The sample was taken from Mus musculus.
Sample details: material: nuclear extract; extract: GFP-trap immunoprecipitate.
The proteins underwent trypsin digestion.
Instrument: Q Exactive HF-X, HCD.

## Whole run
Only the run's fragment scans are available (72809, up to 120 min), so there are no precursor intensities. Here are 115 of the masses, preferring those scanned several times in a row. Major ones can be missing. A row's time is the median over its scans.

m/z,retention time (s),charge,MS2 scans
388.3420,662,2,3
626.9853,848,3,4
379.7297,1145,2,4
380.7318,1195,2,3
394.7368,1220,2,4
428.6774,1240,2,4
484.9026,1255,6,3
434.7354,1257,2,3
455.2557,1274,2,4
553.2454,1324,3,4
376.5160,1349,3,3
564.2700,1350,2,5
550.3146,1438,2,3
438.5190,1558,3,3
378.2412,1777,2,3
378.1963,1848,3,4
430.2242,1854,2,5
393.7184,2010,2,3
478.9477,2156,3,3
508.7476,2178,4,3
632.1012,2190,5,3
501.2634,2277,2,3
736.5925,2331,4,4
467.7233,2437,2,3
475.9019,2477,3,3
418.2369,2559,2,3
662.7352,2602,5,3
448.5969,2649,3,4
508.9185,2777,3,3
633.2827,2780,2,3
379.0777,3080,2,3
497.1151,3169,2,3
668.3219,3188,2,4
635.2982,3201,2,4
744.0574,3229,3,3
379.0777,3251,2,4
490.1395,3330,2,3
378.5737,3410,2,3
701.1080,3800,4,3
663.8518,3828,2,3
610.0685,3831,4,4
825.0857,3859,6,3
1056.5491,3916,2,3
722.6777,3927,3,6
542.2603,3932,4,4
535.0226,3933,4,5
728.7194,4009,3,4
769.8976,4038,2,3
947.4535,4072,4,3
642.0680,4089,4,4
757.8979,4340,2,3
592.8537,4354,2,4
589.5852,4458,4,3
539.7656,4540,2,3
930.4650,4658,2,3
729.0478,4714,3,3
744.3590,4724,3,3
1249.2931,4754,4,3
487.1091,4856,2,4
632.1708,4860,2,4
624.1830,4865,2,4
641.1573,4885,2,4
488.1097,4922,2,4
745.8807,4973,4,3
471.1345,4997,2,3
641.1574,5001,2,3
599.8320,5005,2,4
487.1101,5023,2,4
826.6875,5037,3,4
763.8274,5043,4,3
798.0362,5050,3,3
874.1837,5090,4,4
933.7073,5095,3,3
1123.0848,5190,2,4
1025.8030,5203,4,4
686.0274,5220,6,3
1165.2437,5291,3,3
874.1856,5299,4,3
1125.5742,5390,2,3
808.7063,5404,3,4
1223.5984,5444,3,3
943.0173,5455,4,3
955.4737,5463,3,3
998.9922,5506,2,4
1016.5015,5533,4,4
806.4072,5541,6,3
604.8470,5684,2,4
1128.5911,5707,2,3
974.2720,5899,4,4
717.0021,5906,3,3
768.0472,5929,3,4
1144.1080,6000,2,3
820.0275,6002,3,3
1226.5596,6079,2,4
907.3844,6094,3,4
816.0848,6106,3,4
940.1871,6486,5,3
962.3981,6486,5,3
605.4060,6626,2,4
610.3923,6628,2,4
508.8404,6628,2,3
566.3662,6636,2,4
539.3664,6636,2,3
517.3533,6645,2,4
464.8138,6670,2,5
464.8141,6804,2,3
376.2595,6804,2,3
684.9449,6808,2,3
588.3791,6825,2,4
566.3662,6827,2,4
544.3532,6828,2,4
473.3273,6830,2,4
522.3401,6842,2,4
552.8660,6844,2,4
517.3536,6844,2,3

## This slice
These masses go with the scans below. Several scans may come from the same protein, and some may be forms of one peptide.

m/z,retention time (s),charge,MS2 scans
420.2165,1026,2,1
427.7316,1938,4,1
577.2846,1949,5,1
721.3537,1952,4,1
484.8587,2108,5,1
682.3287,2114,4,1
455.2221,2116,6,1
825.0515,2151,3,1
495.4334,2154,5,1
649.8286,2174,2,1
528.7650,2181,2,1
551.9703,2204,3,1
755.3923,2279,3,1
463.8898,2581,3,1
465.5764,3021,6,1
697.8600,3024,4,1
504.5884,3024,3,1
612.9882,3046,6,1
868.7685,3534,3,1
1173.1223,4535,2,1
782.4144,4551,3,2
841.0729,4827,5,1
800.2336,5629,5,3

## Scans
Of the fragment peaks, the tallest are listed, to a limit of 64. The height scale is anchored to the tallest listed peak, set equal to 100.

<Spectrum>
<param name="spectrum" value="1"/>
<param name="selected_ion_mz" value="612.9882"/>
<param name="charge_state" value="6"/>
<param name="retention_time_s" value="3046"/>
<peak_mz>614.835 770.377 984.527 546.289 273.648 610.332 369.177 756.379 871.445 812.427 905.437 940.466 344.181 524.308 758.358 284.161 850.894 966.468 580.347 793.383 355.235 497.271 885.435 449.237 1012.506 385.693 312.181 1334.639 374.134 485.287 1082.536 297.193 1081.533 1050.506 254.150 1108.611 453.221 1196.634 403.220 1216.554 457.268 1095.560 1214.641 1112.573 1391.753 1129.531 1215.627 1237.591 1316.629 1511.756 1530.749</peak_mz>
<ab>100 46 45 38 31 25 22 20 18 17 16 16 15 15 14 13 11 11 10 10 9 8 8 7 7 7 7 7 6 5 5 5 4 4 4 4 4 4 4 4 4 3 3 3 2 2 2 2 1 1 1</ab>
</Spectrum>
Ion assignments:
m/z 312.181: y2
m/z 449.237: y3
m/z 546.289: y4
m/z 273.648: y4++
m/z 905.437: y7
m/z 453.221: y7++
m/z 1129.531: y9
m/z 1216.554: y10
m/z 1511.756: y13
m/z 756.379: y13++
m/z 940.466: y17++
m/z 403.220: b4
m/z 1214.641: b11
m/z 284.161: b3-H2O
m/z 1196.634: b11-H2O
m/z 254.150: int VPG
m/z 297.193: int PAK
m/z 369.177: int PGVD
m/z 580.347: int PAKSPV
Putative peptide: STLTPTQRESIPAKSPVPGVDPVVSHSPFDPHHR
Confidence: probable
Source protein: a variant or close relative of Nuclear receptor corepressor 1 (Ncor1, Q60974)

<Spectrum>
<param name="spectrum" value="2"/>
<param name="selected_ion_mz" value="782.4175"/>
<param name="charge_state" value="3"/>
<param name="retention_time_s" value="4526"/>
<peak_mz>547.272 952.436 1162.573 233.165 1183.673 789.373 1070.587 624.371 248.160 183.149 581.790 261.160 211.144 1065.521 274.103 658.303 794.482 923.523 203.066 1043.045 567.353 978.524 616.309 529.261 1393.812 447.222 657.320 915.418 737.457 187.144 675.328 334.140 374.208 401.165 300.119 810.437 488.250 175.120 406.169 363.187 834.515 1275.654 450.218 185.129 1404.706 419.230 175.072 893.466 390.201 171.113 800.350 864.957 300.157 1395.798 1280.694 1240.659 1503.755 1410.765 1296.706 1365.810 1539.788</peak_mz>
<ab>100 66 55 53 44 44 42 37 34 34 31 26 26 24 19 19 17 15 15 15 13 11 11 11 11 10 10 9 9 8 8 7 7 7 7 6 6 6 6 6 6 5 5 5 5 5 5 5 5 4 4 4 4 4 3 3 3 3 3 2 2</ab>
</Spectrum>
Ion assignments:
m/z 248.160: y2
m/z 363.187: y3
m/z 450.218: y4
m/z 547.272: y5
m/z 675.328: y6
m/z 789.373: y7
m/z 952.436: y8
m/z 1065.521: y9
m/z 1162.573: y10
m/z 581.790: y10++
m/z 1275.654: y11
m/z 1404.706: y12
m/z 1503.755: y13
m/z 864.957: y15++
m/z 893.466: y16++
m/z 978.524: y18++
m/z 1043.045: y19++
m/z 261.160: b2
m/z 390.201: b3
m/z 447.222: b4
m/z 1070.587: b10
m/z 1183.673: b11
m/z 1393.812: b13
m/z 529.261: y5-H2O
m/z 657.320: y6-H2O
m/z 658.303: y6-NH3
m/z 233.165: a2
m/z 419.230: a4
m/z 1365.810: a13
m/z 171.113: int GL
m/z 175.072: int SD-CO
m/z 183.149: int LP-CO
m/z 203.066: int SD
m/z 211.144: int LP
m/z 300.119: int PSD
m/z 300.157: int EGL
m/z 334.140: int FEG
m/z 374.208: int PLY
m/z 401.165: int PSDT
m/z 406.169: int YNQ
m/z 488.250: int PLYN
m/z 567.353: int PKVEL
m/z 616.309: int PLYNQ
Putative peptide: IFEGLGPKVELPLYNQPSDTK
Confidence: confident
Source protein: Nuclear receptor corepressor 1 (Ncor1, Q60974)

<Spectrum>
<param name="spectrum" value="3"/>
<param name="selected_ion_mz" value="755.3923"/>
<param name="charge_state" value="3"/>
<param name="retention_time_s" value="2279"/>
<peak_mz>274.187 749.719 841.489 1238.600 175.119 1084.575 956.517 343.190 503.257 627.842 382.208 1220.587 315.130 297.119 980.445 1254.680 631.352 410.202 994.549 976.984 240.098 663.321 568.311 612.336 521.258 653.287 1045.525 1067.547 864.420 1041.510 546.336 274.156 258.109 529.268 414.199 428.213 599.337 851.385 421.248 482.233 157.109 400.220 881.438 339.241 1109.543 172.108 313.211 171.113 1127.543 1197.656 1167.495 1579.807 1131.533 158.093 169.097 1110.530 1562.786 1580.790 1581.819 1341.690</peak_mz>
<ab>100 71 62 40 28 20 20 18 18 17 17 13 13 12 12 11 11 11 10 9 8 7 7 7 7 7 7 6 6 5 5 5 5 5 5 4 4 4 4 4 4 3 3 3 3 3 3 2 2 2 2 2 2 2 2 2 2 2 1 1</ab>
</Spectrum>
Ion assignments: no ion series assigned
Putative peptide: unassigned

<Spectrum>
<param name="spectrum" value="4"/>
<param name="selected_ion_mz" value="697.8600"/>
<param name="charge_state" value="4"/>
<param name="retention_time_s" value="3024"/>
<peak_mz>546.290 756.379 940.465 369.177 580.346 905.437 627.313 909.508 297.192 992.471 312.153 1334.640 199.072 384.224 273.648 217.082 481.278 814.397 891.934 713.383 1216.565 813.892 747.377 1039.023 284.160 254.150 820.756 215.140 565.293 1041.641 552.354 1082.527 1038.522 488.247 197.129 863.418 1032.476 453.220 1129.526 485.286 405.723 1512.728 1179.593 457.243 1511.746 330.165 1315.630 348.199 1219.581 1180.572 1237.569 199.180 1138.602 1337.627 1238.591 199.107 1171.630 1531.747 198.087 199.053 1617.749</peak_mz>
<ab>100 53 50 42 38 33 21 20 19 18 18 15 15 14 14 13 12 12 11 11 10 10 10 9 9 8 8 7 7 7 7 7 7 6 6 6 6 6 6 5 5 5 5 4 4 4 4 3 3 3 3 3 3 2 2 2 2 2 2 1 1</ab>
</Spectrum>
Against scan 1, this peptide measures about 884.47 Da lighter. Recurring here: scan 1's y4++, y7, y7++, y9, y10, y13, y13++ and y17++. Shifted by that mass: that scan's b11 to 330.165 (b3 here).
Ion assignments:
m/z 546.290: y4
m/z 273.648: y4++
m/z 905.437: y7
m/z 453.220: y7++
m/z 992.471: y8
m/z 1129.526: y9
m/z 1216.565: y10
m/z 1315.630: y11
m/z 1511.746: y13
m/z 756.379: y13++
m/z 813.892: y14++
m/z 863.418: y15++
m/z 891.934: y16++
m/z 940.465: y17++
m/z 627.313: y17+++
m/z 1038.522: y19++
m/z 217.082: b2
m/z 330.165: b3
m/z 713.383: b7
m/z 405.723: b8++
m/z 909.508: b9
m/z 747.377: y13-H2O++
m/z 199.072: b2-H2O
m/z 312.153: b3-H2O
m/z 197.129: int PV
m/z 254.150: int VPG
m/z 284.160: int SPV
m/z 297.192: int PAK
m/z 369.177: int PGVD
m/z 384.224: int PAKS
m/z 481.278: int PAKSP
m/z 580.346: int PAKSPV
m/z 814.397: y14++ M+1
m/z 1039.023: y19++ M+1
Putative peptide: ESIPAKSPVPGVDPVVSHSPFDPHHR
Confidence: confident
Source protein: a variant or close relative of Nuclear receptor corepressor 1 (Ncor1, Q60974)

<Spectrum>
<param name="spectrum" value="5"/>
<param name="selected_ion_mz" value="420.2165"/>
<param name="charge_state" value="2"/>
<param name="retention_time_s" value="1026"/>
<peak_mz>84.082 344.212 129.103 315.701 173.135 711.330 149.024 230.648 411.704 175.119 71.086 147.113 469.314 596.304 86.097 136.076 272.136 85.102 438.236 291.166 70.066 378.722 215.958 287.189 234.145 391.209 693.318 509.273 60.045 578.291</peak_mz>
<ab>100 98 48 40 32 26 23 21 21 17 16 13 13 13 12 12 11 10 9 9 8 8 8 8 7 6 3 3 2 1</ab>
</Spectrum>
Ion assignments:
m/z 147.113: y1
m/z 234.145: y2
m/z 291.166: y3
m/z 438.236: y4
m/z 509.273: y5
m/z 596.304: y6
m/z 711.330: y7
m/z 693.318: b7
m/z 129.103: y1-H2O
m/z 578.291: y6-H2O
m/z 411.704: precursor-NH3++
m/z 60.045: imm(S)
m/z 84.082: imm(K-NH3)
Putative peptide: KDSAFGSK
Confidence: confident
Source protein: a variant or close relative of Nuclear receptor corepressor 1 (Ncor1, Q60974)

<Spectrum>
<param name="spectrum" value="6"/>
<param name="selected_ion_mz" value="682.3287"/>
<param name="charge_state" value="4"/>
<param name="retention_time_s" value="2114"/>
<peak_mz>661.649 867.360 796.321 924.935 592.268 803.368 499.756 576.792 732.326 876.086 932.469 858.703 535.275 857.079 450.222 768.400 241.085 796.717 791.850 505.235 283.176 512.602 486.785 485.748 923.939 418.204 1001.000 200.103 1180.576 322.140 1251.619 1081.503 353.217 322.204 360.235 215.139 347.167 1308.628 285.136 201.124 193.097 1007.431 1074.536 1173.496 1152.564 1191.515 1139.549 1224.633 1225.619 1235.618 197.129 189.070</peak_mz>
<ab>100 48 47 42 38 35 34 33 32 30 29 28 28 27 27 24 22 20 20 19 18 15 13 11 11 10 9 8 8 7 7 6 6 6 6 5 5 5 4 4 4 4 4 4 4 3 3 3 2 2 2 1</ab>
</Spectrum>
Ion assignments:
m/z 322.204: y5++
m/z 215.139: y5+++
m/z 486.785: y8++
m/z 1224.633: y10
m/z 768.400: y13++
m/z 512.602: y13+++
m/z 932.469: y17++
m/z 1001.000: y18++
m/z 1074.536: y19++
m/z 322.140: b3
m/z 1007.431: b9
m/z 1191.515: b11
m/z 1173.496: b11-H2O
Putative peptide: TGYEQFHSGPSPVDHDSLESKRPR
Confidence: probable
Source protein: a variant or close relative of Nuclear receptor corepressor 1 (Ncor1, Q60974)

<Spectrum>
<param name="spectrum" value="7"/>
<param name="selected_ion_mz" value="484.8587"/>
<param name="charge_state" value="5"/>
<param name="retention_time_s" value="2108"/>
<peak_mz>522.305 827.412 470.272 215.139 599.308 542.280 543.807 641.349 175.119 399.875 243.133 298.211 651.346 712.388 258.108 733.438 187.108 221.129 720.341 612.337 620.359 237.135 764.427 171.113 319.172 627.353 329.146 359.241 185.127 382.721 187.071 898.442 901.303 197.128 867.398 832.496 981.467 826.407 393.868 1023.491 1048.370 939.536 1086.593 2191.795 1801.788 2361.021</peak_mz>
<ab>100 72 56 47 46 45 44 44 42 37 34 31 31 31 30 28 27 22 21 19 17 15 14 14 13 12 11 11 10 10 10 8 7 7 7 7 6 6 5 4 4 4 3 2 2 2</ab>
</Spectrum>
Ion assignments:
m/z 175.119: y1
m/z 599.308: y10++
m/z 399.875: y10+++
m/z 939.536: b8
m/z 470.272: b8++
m/z 543.807: b9++
m/z 612.337: b10++
Putative peptide: RRPSLLSEFHPGSDRPQERR
Confidence: possible
Source protein: Nuclear receptor corepressor 1 (Ncor1, Q60974), if the peptide is right

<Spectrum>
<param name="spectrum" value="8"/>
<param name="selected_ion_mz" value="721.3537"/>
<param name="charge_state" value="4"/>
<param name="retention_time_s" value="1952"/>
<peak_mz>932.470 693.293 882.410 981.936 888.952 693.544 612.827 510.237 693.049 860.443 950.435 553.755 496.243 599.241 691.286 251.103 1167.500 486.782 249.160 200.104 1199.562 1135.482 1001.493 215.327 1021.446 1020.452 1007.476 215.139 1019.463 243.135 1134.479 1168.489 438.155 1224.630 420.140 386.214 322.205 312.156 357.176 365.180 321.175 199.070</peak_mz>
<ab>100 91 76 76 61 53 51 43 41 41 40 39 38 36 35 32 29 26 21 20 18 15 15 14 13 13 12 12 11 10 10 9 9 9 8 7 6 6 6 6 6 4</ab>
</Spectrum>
Relative to scan 6, this peptide measures about 156.10 Da heavier. The peaks in common include that scan's y5++, y5+++, y8++ and y17++.
Ion assignments:
m/z 322.205: y5++
m/z 215.139: y5+++
m/z 486.782: y8++
m/z 612.827: y10++
m/z 860.443: y15++
m/z 888.952: y16++
m/z 932.470: y17++
m/z 882.410: b7
m/z 1019.463: b8
m/z 510.237: b8++
m/z 553.755: b9++
m/z 243.135: int LE
m/z 312.156: int PVD
m/z 496.243: int PSPVD
Putative peptide: RTGYEQFHSGPSPVDHDSLESKRPR
Confidence: probable
Source protein: a variant or close relative of Nuclear receptor corepressor 1 (Ncor1, Q60974)

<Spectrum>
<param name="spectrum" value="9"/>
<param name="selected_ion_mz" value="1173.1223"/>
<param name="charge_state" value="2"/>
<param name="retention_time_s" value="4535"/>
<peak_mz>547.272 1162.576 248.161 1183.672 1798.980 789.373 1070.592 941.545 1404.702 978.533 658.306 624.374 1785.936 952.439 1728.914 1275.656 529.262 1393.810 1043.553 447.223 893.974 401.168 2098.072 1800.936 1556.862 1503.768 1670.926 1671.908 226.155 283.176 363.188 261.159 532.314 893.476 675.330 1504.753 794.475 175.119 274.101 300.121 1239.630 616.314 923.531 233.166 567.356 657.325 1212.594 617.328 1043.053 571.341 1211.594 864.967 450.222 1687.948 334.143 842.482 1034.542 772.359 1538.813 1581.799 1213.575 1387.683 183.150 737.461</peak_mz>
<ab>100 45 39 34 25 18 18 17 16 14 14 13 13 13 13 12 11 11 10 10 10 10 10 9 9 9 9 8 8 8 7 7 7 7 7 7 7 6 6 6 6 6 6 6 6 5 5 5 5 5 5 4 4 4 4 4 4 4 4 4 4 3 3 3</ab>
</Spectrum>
The same neutral mass as scan 2, in a different charge state and at about the same time. Shared peaks include that scan's y10, y11, y12, y13, y15++, y16++, y18++ and y19++.
Ion assignments:
m/z 248.161: y2
m/z 363.188: y3
m/z 450.222: y4
m/z 547.272: y5
m/z 675.330: y6
m/z 789.373: y7
m/z 952.439: y8
m/z 1162.576: y10
m/z 1275.656: y11
m/z 1404.702: y12
m/z 1503.768: y13
m/z 1728.914: y15
m/z 864.967: y15++
m/z 1785.936: y16
m/z 893.476: y16++
m/z 978.533: y18++
m/z 1043.053: y19++
m/z 261.159: b2
m/z 447.223: b4
m/z 617.328: b6
m/z 842.482: b8
m/z 941.545: b9
m/z 1070.592: b10
m/z 1183.672: b11
m/z 1393.810: b13
m/z 1556.862: b14
m/z 1670.926: b15
m/z 1798.980: b16
m/z 2098.072: b19
m/z 529.262: y5-H2O
m/z 657.325: y6-H2O
m/z 658.306: y6-NH3
m/z 772.359: y7-NH3
m/z 1387.683: y12-NH3
m/z 1034.542: y19-NH3++
m/z 923.531: b9-H2O
m/z 233.166: a2
m/z 226.155: int PK
m/z 283.176: int GPK
m/z 300.121: int PSD
m/z 401.168: int PSDT
m/z 616.314: int PLYNQ
m/z 893.974: y16++ M+1
m/z 1043.553: y19++ M+1
Putative peptide: IFEGLGPKVELPLYNQPSDTK
Confidence: confident
Source protein: Nuclear receptor corepressor 1 (Ncor1, Q60974)

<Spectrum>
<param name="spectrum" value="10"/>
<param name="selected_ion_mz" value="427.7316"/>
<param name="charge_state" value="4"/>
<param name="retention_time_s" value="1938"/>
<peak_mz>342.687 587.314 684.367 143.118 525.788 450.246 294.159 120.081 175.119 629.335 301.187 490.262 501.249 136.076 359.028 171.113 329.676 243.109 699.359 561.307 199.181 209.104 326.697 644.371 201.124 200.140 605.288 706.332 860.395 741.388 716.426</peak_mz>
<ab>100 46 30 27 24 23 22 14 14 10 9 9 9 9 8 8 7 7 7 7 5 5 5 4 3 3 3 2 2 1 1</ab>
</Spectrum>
Ion assignments:
m/z 175.119: y1
m/z 450.246: y3
m/z 587.314: y4
m/z 294.159: y4++
m/z 329.676: y5++
m/z 860.395: y7
m/z 326.697: b5++
m/z 525.788: b9++
m/z 561.307: b10++
m/z 120.081: imm(F)
Putative peptide: RPRLEPVSDAHFQR
Confidence: probable
Source protein: a variant or close relative of Nuclear receptor corepressor 1 (Ncor1, Q60974)

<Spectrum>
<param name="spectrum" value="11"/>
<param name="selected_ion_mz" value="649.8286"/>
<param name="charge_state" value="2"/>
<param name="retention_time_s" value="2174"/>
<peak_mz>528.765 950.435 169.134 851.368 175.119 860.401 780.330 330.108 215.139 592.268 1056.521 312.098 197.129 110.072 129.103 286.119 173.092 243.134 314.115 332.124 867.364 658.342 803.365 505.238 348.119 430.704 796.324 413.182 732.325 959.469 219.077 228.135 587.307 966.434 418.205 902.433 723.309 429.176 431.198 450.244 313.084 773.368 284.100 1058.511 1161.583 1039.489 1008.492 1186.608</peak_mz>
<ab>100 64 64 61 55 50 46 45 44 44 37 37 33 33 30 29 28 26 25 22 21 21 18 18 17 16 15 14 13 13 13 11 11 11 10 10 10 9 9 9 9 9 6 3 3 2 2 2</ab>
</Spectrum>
Compared with scan 10, the neutral mass is about 409.25 Da lighter. Recurring here: that scan's y1, y3, y4 and y7.
Ion assignments:
m/z 175.119: y1
m/z 450.244: y3
m/z 587.307: y4
m/z 658.342: y5
m/z 773.368: y6
m/z 860.401: y7
m/z 430.704: y7++
m/z 959.469: y8
m/z 1056.521: y9
m/z 528.765: y9++
m/z 243.134: b2
m/z 1039.489: y9-NH3
m/z 215.139: a2
m/z 110.072: imm(H)
Putative peptide: LEPVSDAHFQR
Confidence: confident
Source protein: a variant or close relative of Nuclear receptor corepressor 1 (Ncor1, Q60974)

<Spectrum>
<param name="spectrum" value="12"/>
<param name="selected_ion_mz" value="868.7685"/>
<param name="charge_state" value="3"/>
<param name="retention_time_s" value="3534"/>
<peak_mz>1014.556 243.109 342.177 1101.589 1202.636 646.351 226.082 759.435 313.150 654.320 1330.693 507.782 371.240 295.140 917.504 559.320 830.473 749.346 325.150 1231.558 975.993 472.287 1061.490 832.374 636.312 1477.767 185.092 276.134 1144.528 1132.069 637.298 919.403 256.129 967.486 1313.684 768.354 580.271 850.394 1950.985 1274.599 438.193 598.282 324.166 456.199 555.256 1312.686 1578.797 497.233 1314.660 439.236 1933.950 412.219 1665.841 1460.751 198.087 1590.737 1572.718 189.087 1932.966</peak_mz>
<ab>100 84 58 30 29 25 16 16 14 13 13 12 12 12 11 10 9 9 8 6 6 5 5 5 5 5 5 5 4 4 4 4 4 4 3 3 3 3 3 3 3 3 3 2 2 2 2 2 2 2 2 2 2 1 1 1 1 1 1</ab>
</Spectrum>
Ion assignments:
m/z 371.240: y3
m/z 472.287: y4
m/z 559.320: y5
m/z 646.351: y6
m/z 759.435: y7
m/z 830.473: y8
m/z 917.504: y9
m/z 1014.556: y10
m/z 507.782: y10++
m/z 1101.589: y11
m/z 1202.636: y12
m/z 1330.693: y13
m/z 1477.767: y14
m/z 1578.797: y15
m/z 1665.841: y16
m/z 1950.985: y19
m/z 975.993: y19++
m/z 1132.069: y22++
m/z 243.109: b2
m/z 342.177: b3
m/z 654.320: b6
m/z 1274.599: b12
m/z 1590.737: b15
m/z 1312.686: y13-H2O
m/z 1932.966: y19-H2O
m/z 1933.950: y19-NH3
m/z 967.486: y19-NH3++
m/z 226.082: b2-NH3
m/z 324.166: b3-H2O
m/z 325.150: b3-NH3
m/z 636.312: b6-H2O
m/z 637.298: b6-NH3
m/z 1572.718: b15-H2O
m/z 185.092: int PS
m/z 189.087: int ST
m/z 256.129: int PSA
m/z 276.134: int FQ
m/z 295.140: int PSQ-H2O
m/z 313.150: int PSQ
m/z 412.219: int QVPS
m/z 497.233: int PSQPS
m/z 598.282: int PSQPST
m/z 1313.684: y13-H2O M+1
Putative peptide: NQVPSQPSTSTFQTSPSALSSTPVR
Confidence: confident
Source protein: a variant or close relative of Nuclear receptor corepressor 1 (Ncor1, Q60974)

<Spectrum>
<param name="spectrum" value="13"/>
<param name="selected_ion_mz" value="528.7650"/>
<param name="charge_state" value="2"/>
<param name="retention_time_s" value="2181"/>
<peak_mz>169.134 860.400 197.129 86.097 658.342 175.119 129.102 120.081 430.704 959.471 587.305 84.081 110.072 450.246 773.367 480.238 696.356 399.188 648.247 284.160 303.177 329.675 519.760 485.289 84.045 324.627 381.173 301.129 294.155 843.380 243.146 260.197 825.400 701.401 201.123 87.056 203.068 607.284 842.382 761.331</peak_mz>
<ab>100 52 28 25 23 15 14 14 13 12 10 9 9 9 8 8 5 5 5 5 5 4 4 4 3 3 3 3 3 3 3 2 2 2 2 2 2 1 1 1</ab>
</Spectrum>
Compared with scan 11, the neutral mass is about 242.13 Da lighter. Shared peaks include that scan's y1, y3, y4, y5, y6, y7, y7++ and y8.
Ion assignments:
m/z 175.119: y1
m/z 303.177: y2
m/z 450.246: y3
m/z 587.305: y4
m/z 294.155: y4++
m/z 658.342: y5
m/z 329.675: y5++
m/z 773.367: y6
m/z 860.400: y7
m/z 430.704: y7++
m/z 959.471: y8
m/z 480.238: y8++
m/z 197.129: b2
m/z 284.160: b3
m/z 399.188: b4
m/z 607.284: b6
m/z 843.380: y7-NH3
m/z 381.173: b4-H2O
m/z 169.134: a2
m/z 519.760: precursor-H2O++
m/z 203.068: int SD
m/z 84.045: imm(Q-NH3)
m/z 110.072: imm(H)
m/z 120.081: imm(F)
Putative peptide: PVSDAHFQR
Confidence: confident
Source protein: a variant or close relative of Nuclear receptor corepressor 1 (Ncor1, Q60974)

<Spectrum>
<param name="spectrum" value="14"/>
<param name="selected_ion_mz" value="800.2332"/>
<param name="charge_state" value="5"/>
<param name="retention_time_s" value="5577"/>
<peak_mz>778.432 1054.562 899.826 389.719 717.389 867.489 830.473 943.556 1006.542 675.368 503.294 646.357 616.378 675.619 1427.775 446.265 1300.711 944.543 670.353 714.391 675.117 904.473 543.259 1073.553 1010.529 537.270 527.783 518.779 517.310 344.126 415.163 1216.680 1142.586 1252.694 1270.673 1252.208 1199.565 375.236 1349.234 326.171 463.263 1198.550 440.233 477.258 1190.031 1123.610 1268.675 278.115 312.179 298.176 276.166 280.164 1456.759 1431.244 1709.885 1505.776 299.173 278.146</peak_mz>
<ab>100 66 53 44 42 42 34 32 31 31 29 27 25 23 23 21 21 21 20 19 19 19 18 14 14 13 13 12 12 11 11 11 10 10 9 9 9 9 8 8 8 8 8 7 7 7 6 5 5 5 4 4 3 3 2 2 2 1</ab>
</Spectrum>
Ion assignments:
m/z 312.179: y2
m/z 440.233: y3
m/z 778.432: y6
m/z 389.719: y6++
m/z 446.265: y7++
m/z 1006.542: y8
m/z 1216.680: y10
m/z 1427.775: y12
m/z 714.391: y12++
m/z 1010.529: y17++
m/z 1123.610: y19++
m/z 1349.234: y24++
m/z 899.826: y24+++
m/z 1300.711: b12
m/z 1431.244: b27-NH3++
m/z 280.164: int PSL-H2O
m/z 298.176: int PSL
m/z 326.171: int PLD
m/z 344.126: int PMD
m/z 415.163: int PMDA
m/z 537.270: int PNPLD
m/z 543.259: int PMDAK
Putative peptide: VFPMDAKPSLLTPPGSILISS[+79.9663]PIKPNPLDLPQLQHR
Confidence: likely
Could also be: VFPMDAKPSLLTPPGSILIS[+79.9663]SPIKPNPLDLPQLQHR, unlikely
These differ only in where the modification sits.
Source protein: a variant or close relative of Nuclear receptor corepressor 1 (Ncor1, Q60974)

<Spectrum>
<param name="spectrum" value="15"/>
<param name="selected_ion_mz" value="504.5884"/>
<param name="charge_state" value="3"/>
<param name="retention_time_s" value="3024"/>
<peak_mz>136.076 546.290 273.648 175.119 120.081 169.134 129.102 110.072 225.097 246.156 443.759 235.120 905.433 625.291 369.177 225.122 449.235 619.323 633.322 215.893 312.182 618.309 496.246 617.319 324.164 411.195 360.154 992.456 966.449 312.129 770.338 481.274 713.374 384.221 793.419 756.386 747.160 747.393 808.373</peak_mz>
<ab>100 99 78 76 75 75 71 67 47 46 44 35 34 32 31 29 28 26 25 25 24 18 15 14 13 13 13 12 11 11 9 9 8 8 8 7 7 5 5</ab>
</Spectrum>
Against scan 4, this peptide measures about 1276.67 Da lighter. The peaks in common include scan 4's y4, y4++, y7 and y8.
Ion assignments:
m/z 175.119: y1
m/z 312.182: y2
m/z 449.235: y3
m/z 225.122: y3++
m/z 546.290: y4
m/z 273.648: y4++
m/z 808.373: y6
m/z 905.433: y7
m/z 992.456: y8
m/z 169.134: a2
m/z 225.097: int SH
m/z 235.120: int PH
m/z 312.129: int SHS
m/z 324.164: int VSH
m/z 360.154: int PFD
m/z 411.195: int VSHS
m/z 110.072: imm(H)
m/z 120.081: imm(F)
Putative peptide: PVVSHSPFDPHHR
Confidence: confident
Source protein: a variant or close relative of Nuclear receptor corepressor 1 (Ncor1, Q60974)

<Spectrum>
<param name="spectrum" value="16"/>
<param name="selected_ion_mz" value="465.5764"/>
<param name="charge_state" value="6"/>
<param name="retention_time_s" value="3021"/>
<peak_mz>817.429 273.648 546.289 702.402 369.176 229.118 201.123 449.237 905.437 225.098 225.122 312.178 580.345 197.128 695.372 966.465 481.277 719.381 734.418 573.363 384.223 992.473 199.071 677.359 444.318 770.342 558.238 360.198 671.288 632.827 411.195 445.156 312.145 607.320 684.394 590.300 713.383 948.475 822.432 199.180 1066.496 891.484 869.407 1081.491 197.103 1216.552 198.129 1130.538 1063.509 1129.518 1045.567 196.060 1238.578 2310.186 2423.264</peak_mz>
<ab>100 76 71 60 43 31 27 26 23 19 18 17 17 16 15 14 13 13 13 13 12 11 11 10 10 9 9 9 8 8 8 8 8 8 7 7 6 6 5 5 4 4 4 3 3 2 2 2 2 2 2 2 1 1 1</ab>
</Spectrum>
The same neutral mass as scan 4, in a different charge state and at about the same time. Shared peaks include scan 4's b7, y4, y4++, y7, y8, y9 and y10.
Ion assignments:
m/z 312.178: y2
m/z 449.237: y3
m/z 225.122: y3++
m/z 546.289: y4
m/z 273.648: y4++
m/z 905.437: y7
m/z 992.473: y8
m/z 1129.518: y9
m/z 1216.552: y10
m/z 713.383: b7
m/z 199.071: b2-H2O
m/z 695.372: b7-H2O
m/z 1045.567: b11-H2O
m/z 369.176: int PGVD
m/z 384.223: int PAKS
m/z 481.277: int PAKSP
m/z 580.345: int PAKSPV
m/z 607.320: int PVVSHS
Putative peptide: ESIPAKSPVPGVDPVVSHSPFDPHHR
Confidence: probable
Source protein: a variant or close relative of Nuclear receptor corepressor 1 (Ncor1, Q60974)

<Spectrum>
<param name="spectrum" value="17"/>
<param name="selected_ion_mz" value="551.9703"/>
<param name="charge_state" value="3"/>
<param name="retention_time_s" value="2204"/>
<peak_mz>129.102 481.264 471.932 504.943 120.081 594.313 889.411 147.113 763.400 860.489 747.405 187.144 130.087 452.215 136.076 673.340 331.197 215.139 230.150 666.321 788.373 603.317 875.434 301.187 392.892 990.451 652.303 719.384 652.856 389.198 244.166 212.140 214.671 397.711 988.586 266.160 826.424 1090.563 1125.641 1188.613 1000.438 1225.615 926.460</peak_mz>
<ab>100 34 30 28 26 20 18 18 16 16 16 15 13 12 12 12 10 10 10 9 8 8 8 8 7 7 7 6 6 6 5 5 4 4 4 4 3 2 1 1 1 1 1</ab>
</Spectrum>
Ion assignments:
m/z 147.113: y1
m/z 244.166: y2
m/z 301.187: y3
m/z 747.405: y7
m/z 860.489: y8
m/z 988.586: y9
m/z 1125.641: y10
m/z 763.400: y14++
m/z 666.321: b6
m/z 397.711: b7++
m/z 129.102: y1-H2O
m/z 130.087: y1-NH3
m/z 389.198: b7-NH3++
m/z 120.081: imm(F)
Putative peptide: KAEEAHKIFEGLGPK
Confidence: confident
Source protein: Nuclear receptor corepressor 1 (Ncor1, Q60974)

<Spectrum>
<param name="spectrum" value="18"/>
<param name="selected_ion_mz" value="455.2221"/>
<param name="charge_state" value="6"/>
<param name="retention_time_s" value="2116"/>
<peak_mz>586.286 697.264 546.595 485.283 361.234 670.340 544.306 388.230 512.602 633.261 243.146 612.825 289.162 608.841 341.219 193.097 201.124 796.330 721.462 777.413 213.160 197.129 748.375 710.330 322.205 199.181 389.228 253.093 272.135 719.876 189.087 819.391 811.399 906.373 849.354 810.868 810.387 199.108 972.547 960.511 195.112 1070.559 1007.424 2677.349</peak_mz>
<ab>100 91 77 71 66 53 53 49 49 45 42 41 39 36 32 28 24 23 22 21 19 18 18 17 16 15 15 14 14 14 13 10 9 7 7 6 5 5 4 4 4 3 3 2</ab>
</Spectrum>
The same neutral mass as scan 6, at another charge and at about the same time. Recurring here: that scan's b9, y5++ and y13+++.
Ion assignments:
m/z 322.205: y5++
m/z 972.547: y8
m/z 544.306: y9++
m/z 612.825: y10++
m/z 670.340: y11++
m/z 719.876: y12++
m/z 512.602: y13+++
m/z 1007.424: b9
m/z 1070.559: y9-NH3
Putative peptide: TGYEQFHSGPSPVDHDSLESKRPR
Confidence: probable
Source protein: a variant or close relative of Nuclear receptor corepressor 1 (Ncor1, Q60974)

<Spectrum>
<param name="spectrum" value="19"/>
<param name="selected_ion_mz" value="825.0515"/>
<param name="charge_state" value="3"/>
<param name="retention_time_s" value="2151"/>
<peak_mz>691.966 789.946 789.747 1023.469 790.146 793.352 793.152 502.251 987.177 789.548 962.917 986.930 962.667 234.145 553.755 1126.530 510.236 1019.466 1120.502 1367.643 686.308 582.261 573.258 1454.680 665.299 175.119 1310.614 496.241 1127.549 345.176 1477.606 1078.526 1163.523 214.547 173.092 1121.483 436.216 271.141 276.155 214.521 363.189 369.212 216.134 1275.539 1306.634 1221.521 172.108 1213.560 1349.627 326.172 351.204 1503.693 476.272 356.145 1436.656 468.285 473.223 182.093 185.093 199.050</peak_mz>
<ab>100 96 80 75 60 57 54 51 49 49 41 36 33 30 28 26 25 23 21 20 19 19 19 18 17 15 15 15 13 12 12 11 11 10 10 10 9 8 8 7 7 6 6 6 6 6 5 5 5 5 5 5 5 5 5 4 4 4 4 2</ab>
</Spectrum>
Compared with scan 8, this peptide measures about 409.25 Da lighter. Recurring here: that scan's b8, b8++ and b9++.
Ion assignments:
m/z 234.145: y2
m/z 363.189: y3
m/z 476.272: y4
m/z 1126.530: y10
m/z 1213.560: y11
m/z 1310.614: y12
m/z 1367.643: y13
m/z 1454.680: y14
m/z 1019.466: b8
m/z 510.236: b8++
m/z 553.755: b9++
m/z 1163.523: b10
m/z 582.261: b10++
m/z 1120.502: b20++
m/z 216.134: y2-H2O
m/z 345.176: y3-H2O
m/z 173.092: y3-H2O++
m/z 1349.627: y13-H2O
m/z 1436.656: y14-H2O
m/z 573.258: b10-H2O++
m/z 665.299: b12-H2O++
m/z 496.241: int PSPVD
Putative peptide: RTGYEQFHSGPSPVDHDSLESK
Confidence: probable
Source protein: a variant or close relative of Nuclear receptor corepressor 1 (Ncor1, Q60974)

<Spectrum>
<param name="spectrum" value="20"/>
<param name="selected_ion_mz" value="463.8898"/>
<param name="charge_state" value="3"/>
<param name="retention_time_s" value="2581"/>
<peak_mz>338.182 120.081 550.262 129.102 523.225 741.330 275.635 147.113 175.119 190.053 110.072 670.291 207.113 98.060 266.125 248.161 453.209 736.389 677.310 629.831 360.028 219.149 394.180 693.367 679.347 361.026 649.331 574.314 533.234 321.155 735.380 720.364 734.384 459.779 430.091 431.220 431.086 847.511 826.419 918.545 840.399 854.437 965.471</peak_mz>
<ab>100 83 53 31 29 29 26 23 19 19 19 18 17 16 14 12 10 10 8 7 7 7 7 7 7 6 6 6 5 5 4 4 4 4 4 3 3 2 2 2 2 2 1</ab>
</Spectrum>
Ion assignments:
m/z 175.119: y1
m/z 338.182: y2
m/z 453.209: y3
m/z 550.262: y4
m/z 275.635: y4++
m/z 649.331: y5
m/z 720.364: y6
m/z 266.125: b2
m/z 394.180: b3
m/z 523.225: b4
m/z 670.291: b5
m/z 741.330: b6
m/z 840.399: b7
m/z 321.155: y2-NH3
m/z 533.234: y4-NH3
m/z 110.072: imm(H)
m/z 120.081: imm(F)
Putative peptide: HQQEFAVPDYR
Confidence: confident
Source protein: Nuclear receptor corepressor 1 (Ncor1, Q60974)

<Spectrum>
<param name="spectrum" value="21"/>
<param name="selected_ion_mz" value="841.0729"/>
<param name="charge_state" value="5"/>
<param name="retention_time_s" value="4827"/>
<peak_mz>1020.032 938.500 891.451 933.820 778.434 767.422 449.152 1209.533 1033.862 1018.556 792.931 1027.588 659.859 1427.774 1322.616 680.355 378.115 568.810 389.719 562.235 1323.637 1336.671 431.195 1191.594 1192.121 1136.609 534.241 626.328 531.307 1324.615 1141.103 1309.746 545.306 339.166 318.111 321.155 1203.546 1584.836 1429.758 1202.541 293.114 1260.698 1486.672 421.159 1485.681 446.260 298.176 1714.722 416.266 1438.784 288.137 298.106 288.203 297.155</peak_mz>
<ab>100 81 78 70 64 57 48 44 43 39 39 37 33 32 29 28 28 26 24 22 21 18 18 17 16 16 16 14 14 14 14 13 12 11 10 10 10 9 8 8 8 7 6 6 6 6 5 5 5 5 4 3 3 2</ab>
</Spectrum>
Ion assignments:
m/z 778.434: y6
m/z 389.719: y6++
m/z 446.260: y7++
m/z 1427.774: y12
m/z 1260.698: y23++
m/z 531.307: b4
m/z 1584.836: b14
m/z 792.931: b14++
m/z 1018.556: b19++
Putative peptide: QRVFPMDAKPSLLTPPGSILISSPIKPNPLDLPQLQHR
Confidence: possible
Source protein: a variant or close relative of Nuclear receptor corepressor 1 (Ncor1, Q60974), if the peptide is right
Likely also present: MMDAIKGTMTEIYNDLSKNTTGSTIAEIRR (4+), giving b3 378.115, b4 449.152, b5 562.235, b11 1209.533, b12 1322.616, b13 1485.681

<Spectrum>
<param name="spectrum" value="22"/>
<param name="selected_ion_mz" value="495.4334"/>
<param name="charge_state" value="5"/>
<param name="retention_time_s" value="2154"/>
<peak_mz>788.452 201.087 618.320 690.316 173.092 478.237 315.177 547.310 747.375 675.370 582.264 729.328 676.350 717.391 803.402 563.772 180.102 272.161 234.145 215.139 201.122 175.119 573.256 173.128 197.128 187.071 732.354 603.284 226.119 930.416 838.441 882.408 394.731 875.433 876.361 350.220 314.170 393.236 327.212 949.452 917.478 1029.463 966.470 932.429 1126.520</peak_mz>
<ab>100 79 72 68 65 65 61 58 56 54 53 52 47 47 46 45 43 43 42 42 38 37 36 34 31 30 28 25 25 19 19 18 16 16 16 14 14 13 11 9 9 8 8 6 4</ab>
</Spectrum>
Ion assignments:
m/z 234.145: y2
m/z 930.416: y8
m/z 563.772: y10++
m/z 315.177: b3
m/z 478.237: b4
m/z 882.408: b7
m/z 582.264: b10++
m/z 173.092: y3-H2O++
m/z 573.256: b10-H2O++
Putative peptide: RTGYEQFHSGPSPVDHDSLESK
Confidence: probable
Source protein: a variant or close relative of Nuclear receptor corepressor 1 (Ncor1, Q60974)

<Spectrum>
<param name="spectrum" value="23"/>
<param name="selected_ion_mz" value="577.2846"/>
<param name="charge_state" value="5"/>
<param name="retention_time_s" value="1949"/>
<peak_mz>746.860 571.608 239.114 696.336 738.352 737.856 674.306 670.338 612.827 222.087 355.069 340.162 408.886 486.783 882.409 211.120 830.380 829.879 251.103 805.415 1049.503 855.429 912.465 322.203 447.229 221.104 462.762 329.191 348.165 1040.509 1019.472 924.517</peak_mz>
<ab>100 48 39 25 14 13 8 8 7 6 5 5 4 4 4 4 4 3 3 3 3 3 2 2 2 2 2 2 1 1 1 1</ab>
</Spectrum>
Same neutral mass as scan 8, at another charge and at about the same time. The peaks in common include that scan's b7, b8, y5++, y8++ and y10++.
Ion assignments:
m/z 322.203: y5++
m/z 486.783: y8++
m/z 612.827: y10++
m/z 408.886: y10+++
m/z 670.338: y11++
m/z 447.229: y11+++
m/z 882.409: b7
m/z 1019.472: b8
m/z 674.306: b12++
m/z 829.879: b15++
m/z 830.380: b15++ M+1
Putative peptide: RTGYEQFHSGPSPVDHDSLESKRPR
Confidence: probable
Source protein: a variant or close relative of Nuclear receptor corepressor 1 (Ncor1, Q60974)

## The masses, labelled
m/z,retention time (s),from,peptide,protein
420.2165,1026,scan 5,KDSAFGSK,a variant or close relative of Ncor1
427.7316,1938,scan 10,RPRLEPVSDAHFQR,a variant or close relative of Ncor1
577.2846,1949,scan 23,RTGYEQFHSGPSPVDHDSLESKRPR,a variant or close relative of Ncor1
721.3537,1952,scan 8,RTGYEQFHSGPSPVDHDSLESKRPR,a variant or close relative of Ncor1
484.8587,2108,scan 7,RRPSLLSEFHPGSDRPQERR (uncertain),"Ncor1, if the peptide is right"
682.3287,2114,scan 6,TGYEQFHSGPSPVDHDSLESKRPR,a variant or close relative of Ncor1
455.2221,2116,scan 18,TGYEQFHSGPSPVDHDSLESKRPR,a variant or close relative of Ncor1
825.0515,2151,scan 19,RTGYEQFHSGPSPVDHDSLESK,a variant or close relative of Ncor1
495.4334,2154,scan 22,RTGYEQFHSGPSPVDHDSLESK,a variant or close relative of Ncor1
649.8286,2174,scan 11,LEPVSDAHFQR,a variant or close relative of Ncor1
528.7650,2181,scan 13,PVSDAHFQR,a variant or close relative of Ncor1
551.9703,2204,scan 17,KAEEAHKIFEGLGPK,Ncor1
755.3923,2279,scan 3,unknown,-
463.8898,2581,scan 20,HQQEFAVPDYR,Ncor1
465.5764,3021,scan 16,ESIPAKSPVPGVDPVVSHSPFDPHHR,a variant or close relative of Ncor1
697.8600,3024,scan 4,ESIPAKSPVPGVDPVVSHSPFDPHHR,a variant or close relative of Ncor1
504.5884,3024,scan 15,PVVSHSPFDPHHR,a variant or close relative of Ncor1
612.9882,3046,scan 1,STLTPTQRESIPAKSPVPGVDPVVSHSPFDPHHR,a variant or close relative of Ncor1
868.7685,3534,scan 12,NQVPSQPSTSTFQTSPSALSSTPVR,a variant or close relative of Ncor1
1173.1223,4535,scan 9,IFEGLGPKVELPLYNQPSDTK,Ncor1
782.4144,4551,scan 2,IFEGLGPKVELPLYNQPSDTK,Ncor1
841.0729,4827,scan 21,QRVFPMDAKPSLLTPPGSILISSPIKPNPLDLPQLQHR (uncertain),"a variant or close relative of Ncor1, if the peptide is right"
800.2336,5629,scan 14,VFPMDAKPSLLTPPGSILISS[+79.9663]PIKPNPLDLPQLQHR (site uncertain),a variant or close relative of Ncor1

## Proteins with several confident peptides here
- Scans 1, 2, 4, 5, 6, 8, 9, 10, 11, 12, 13, 14, 15, 16, 17, 18, 19, 20, 22 and 23: 15 peptides of Nuclear receptor corepressor 1 (Ncor1, Q60974) or of its close relatives. Scans 7 and 21 may belong here too.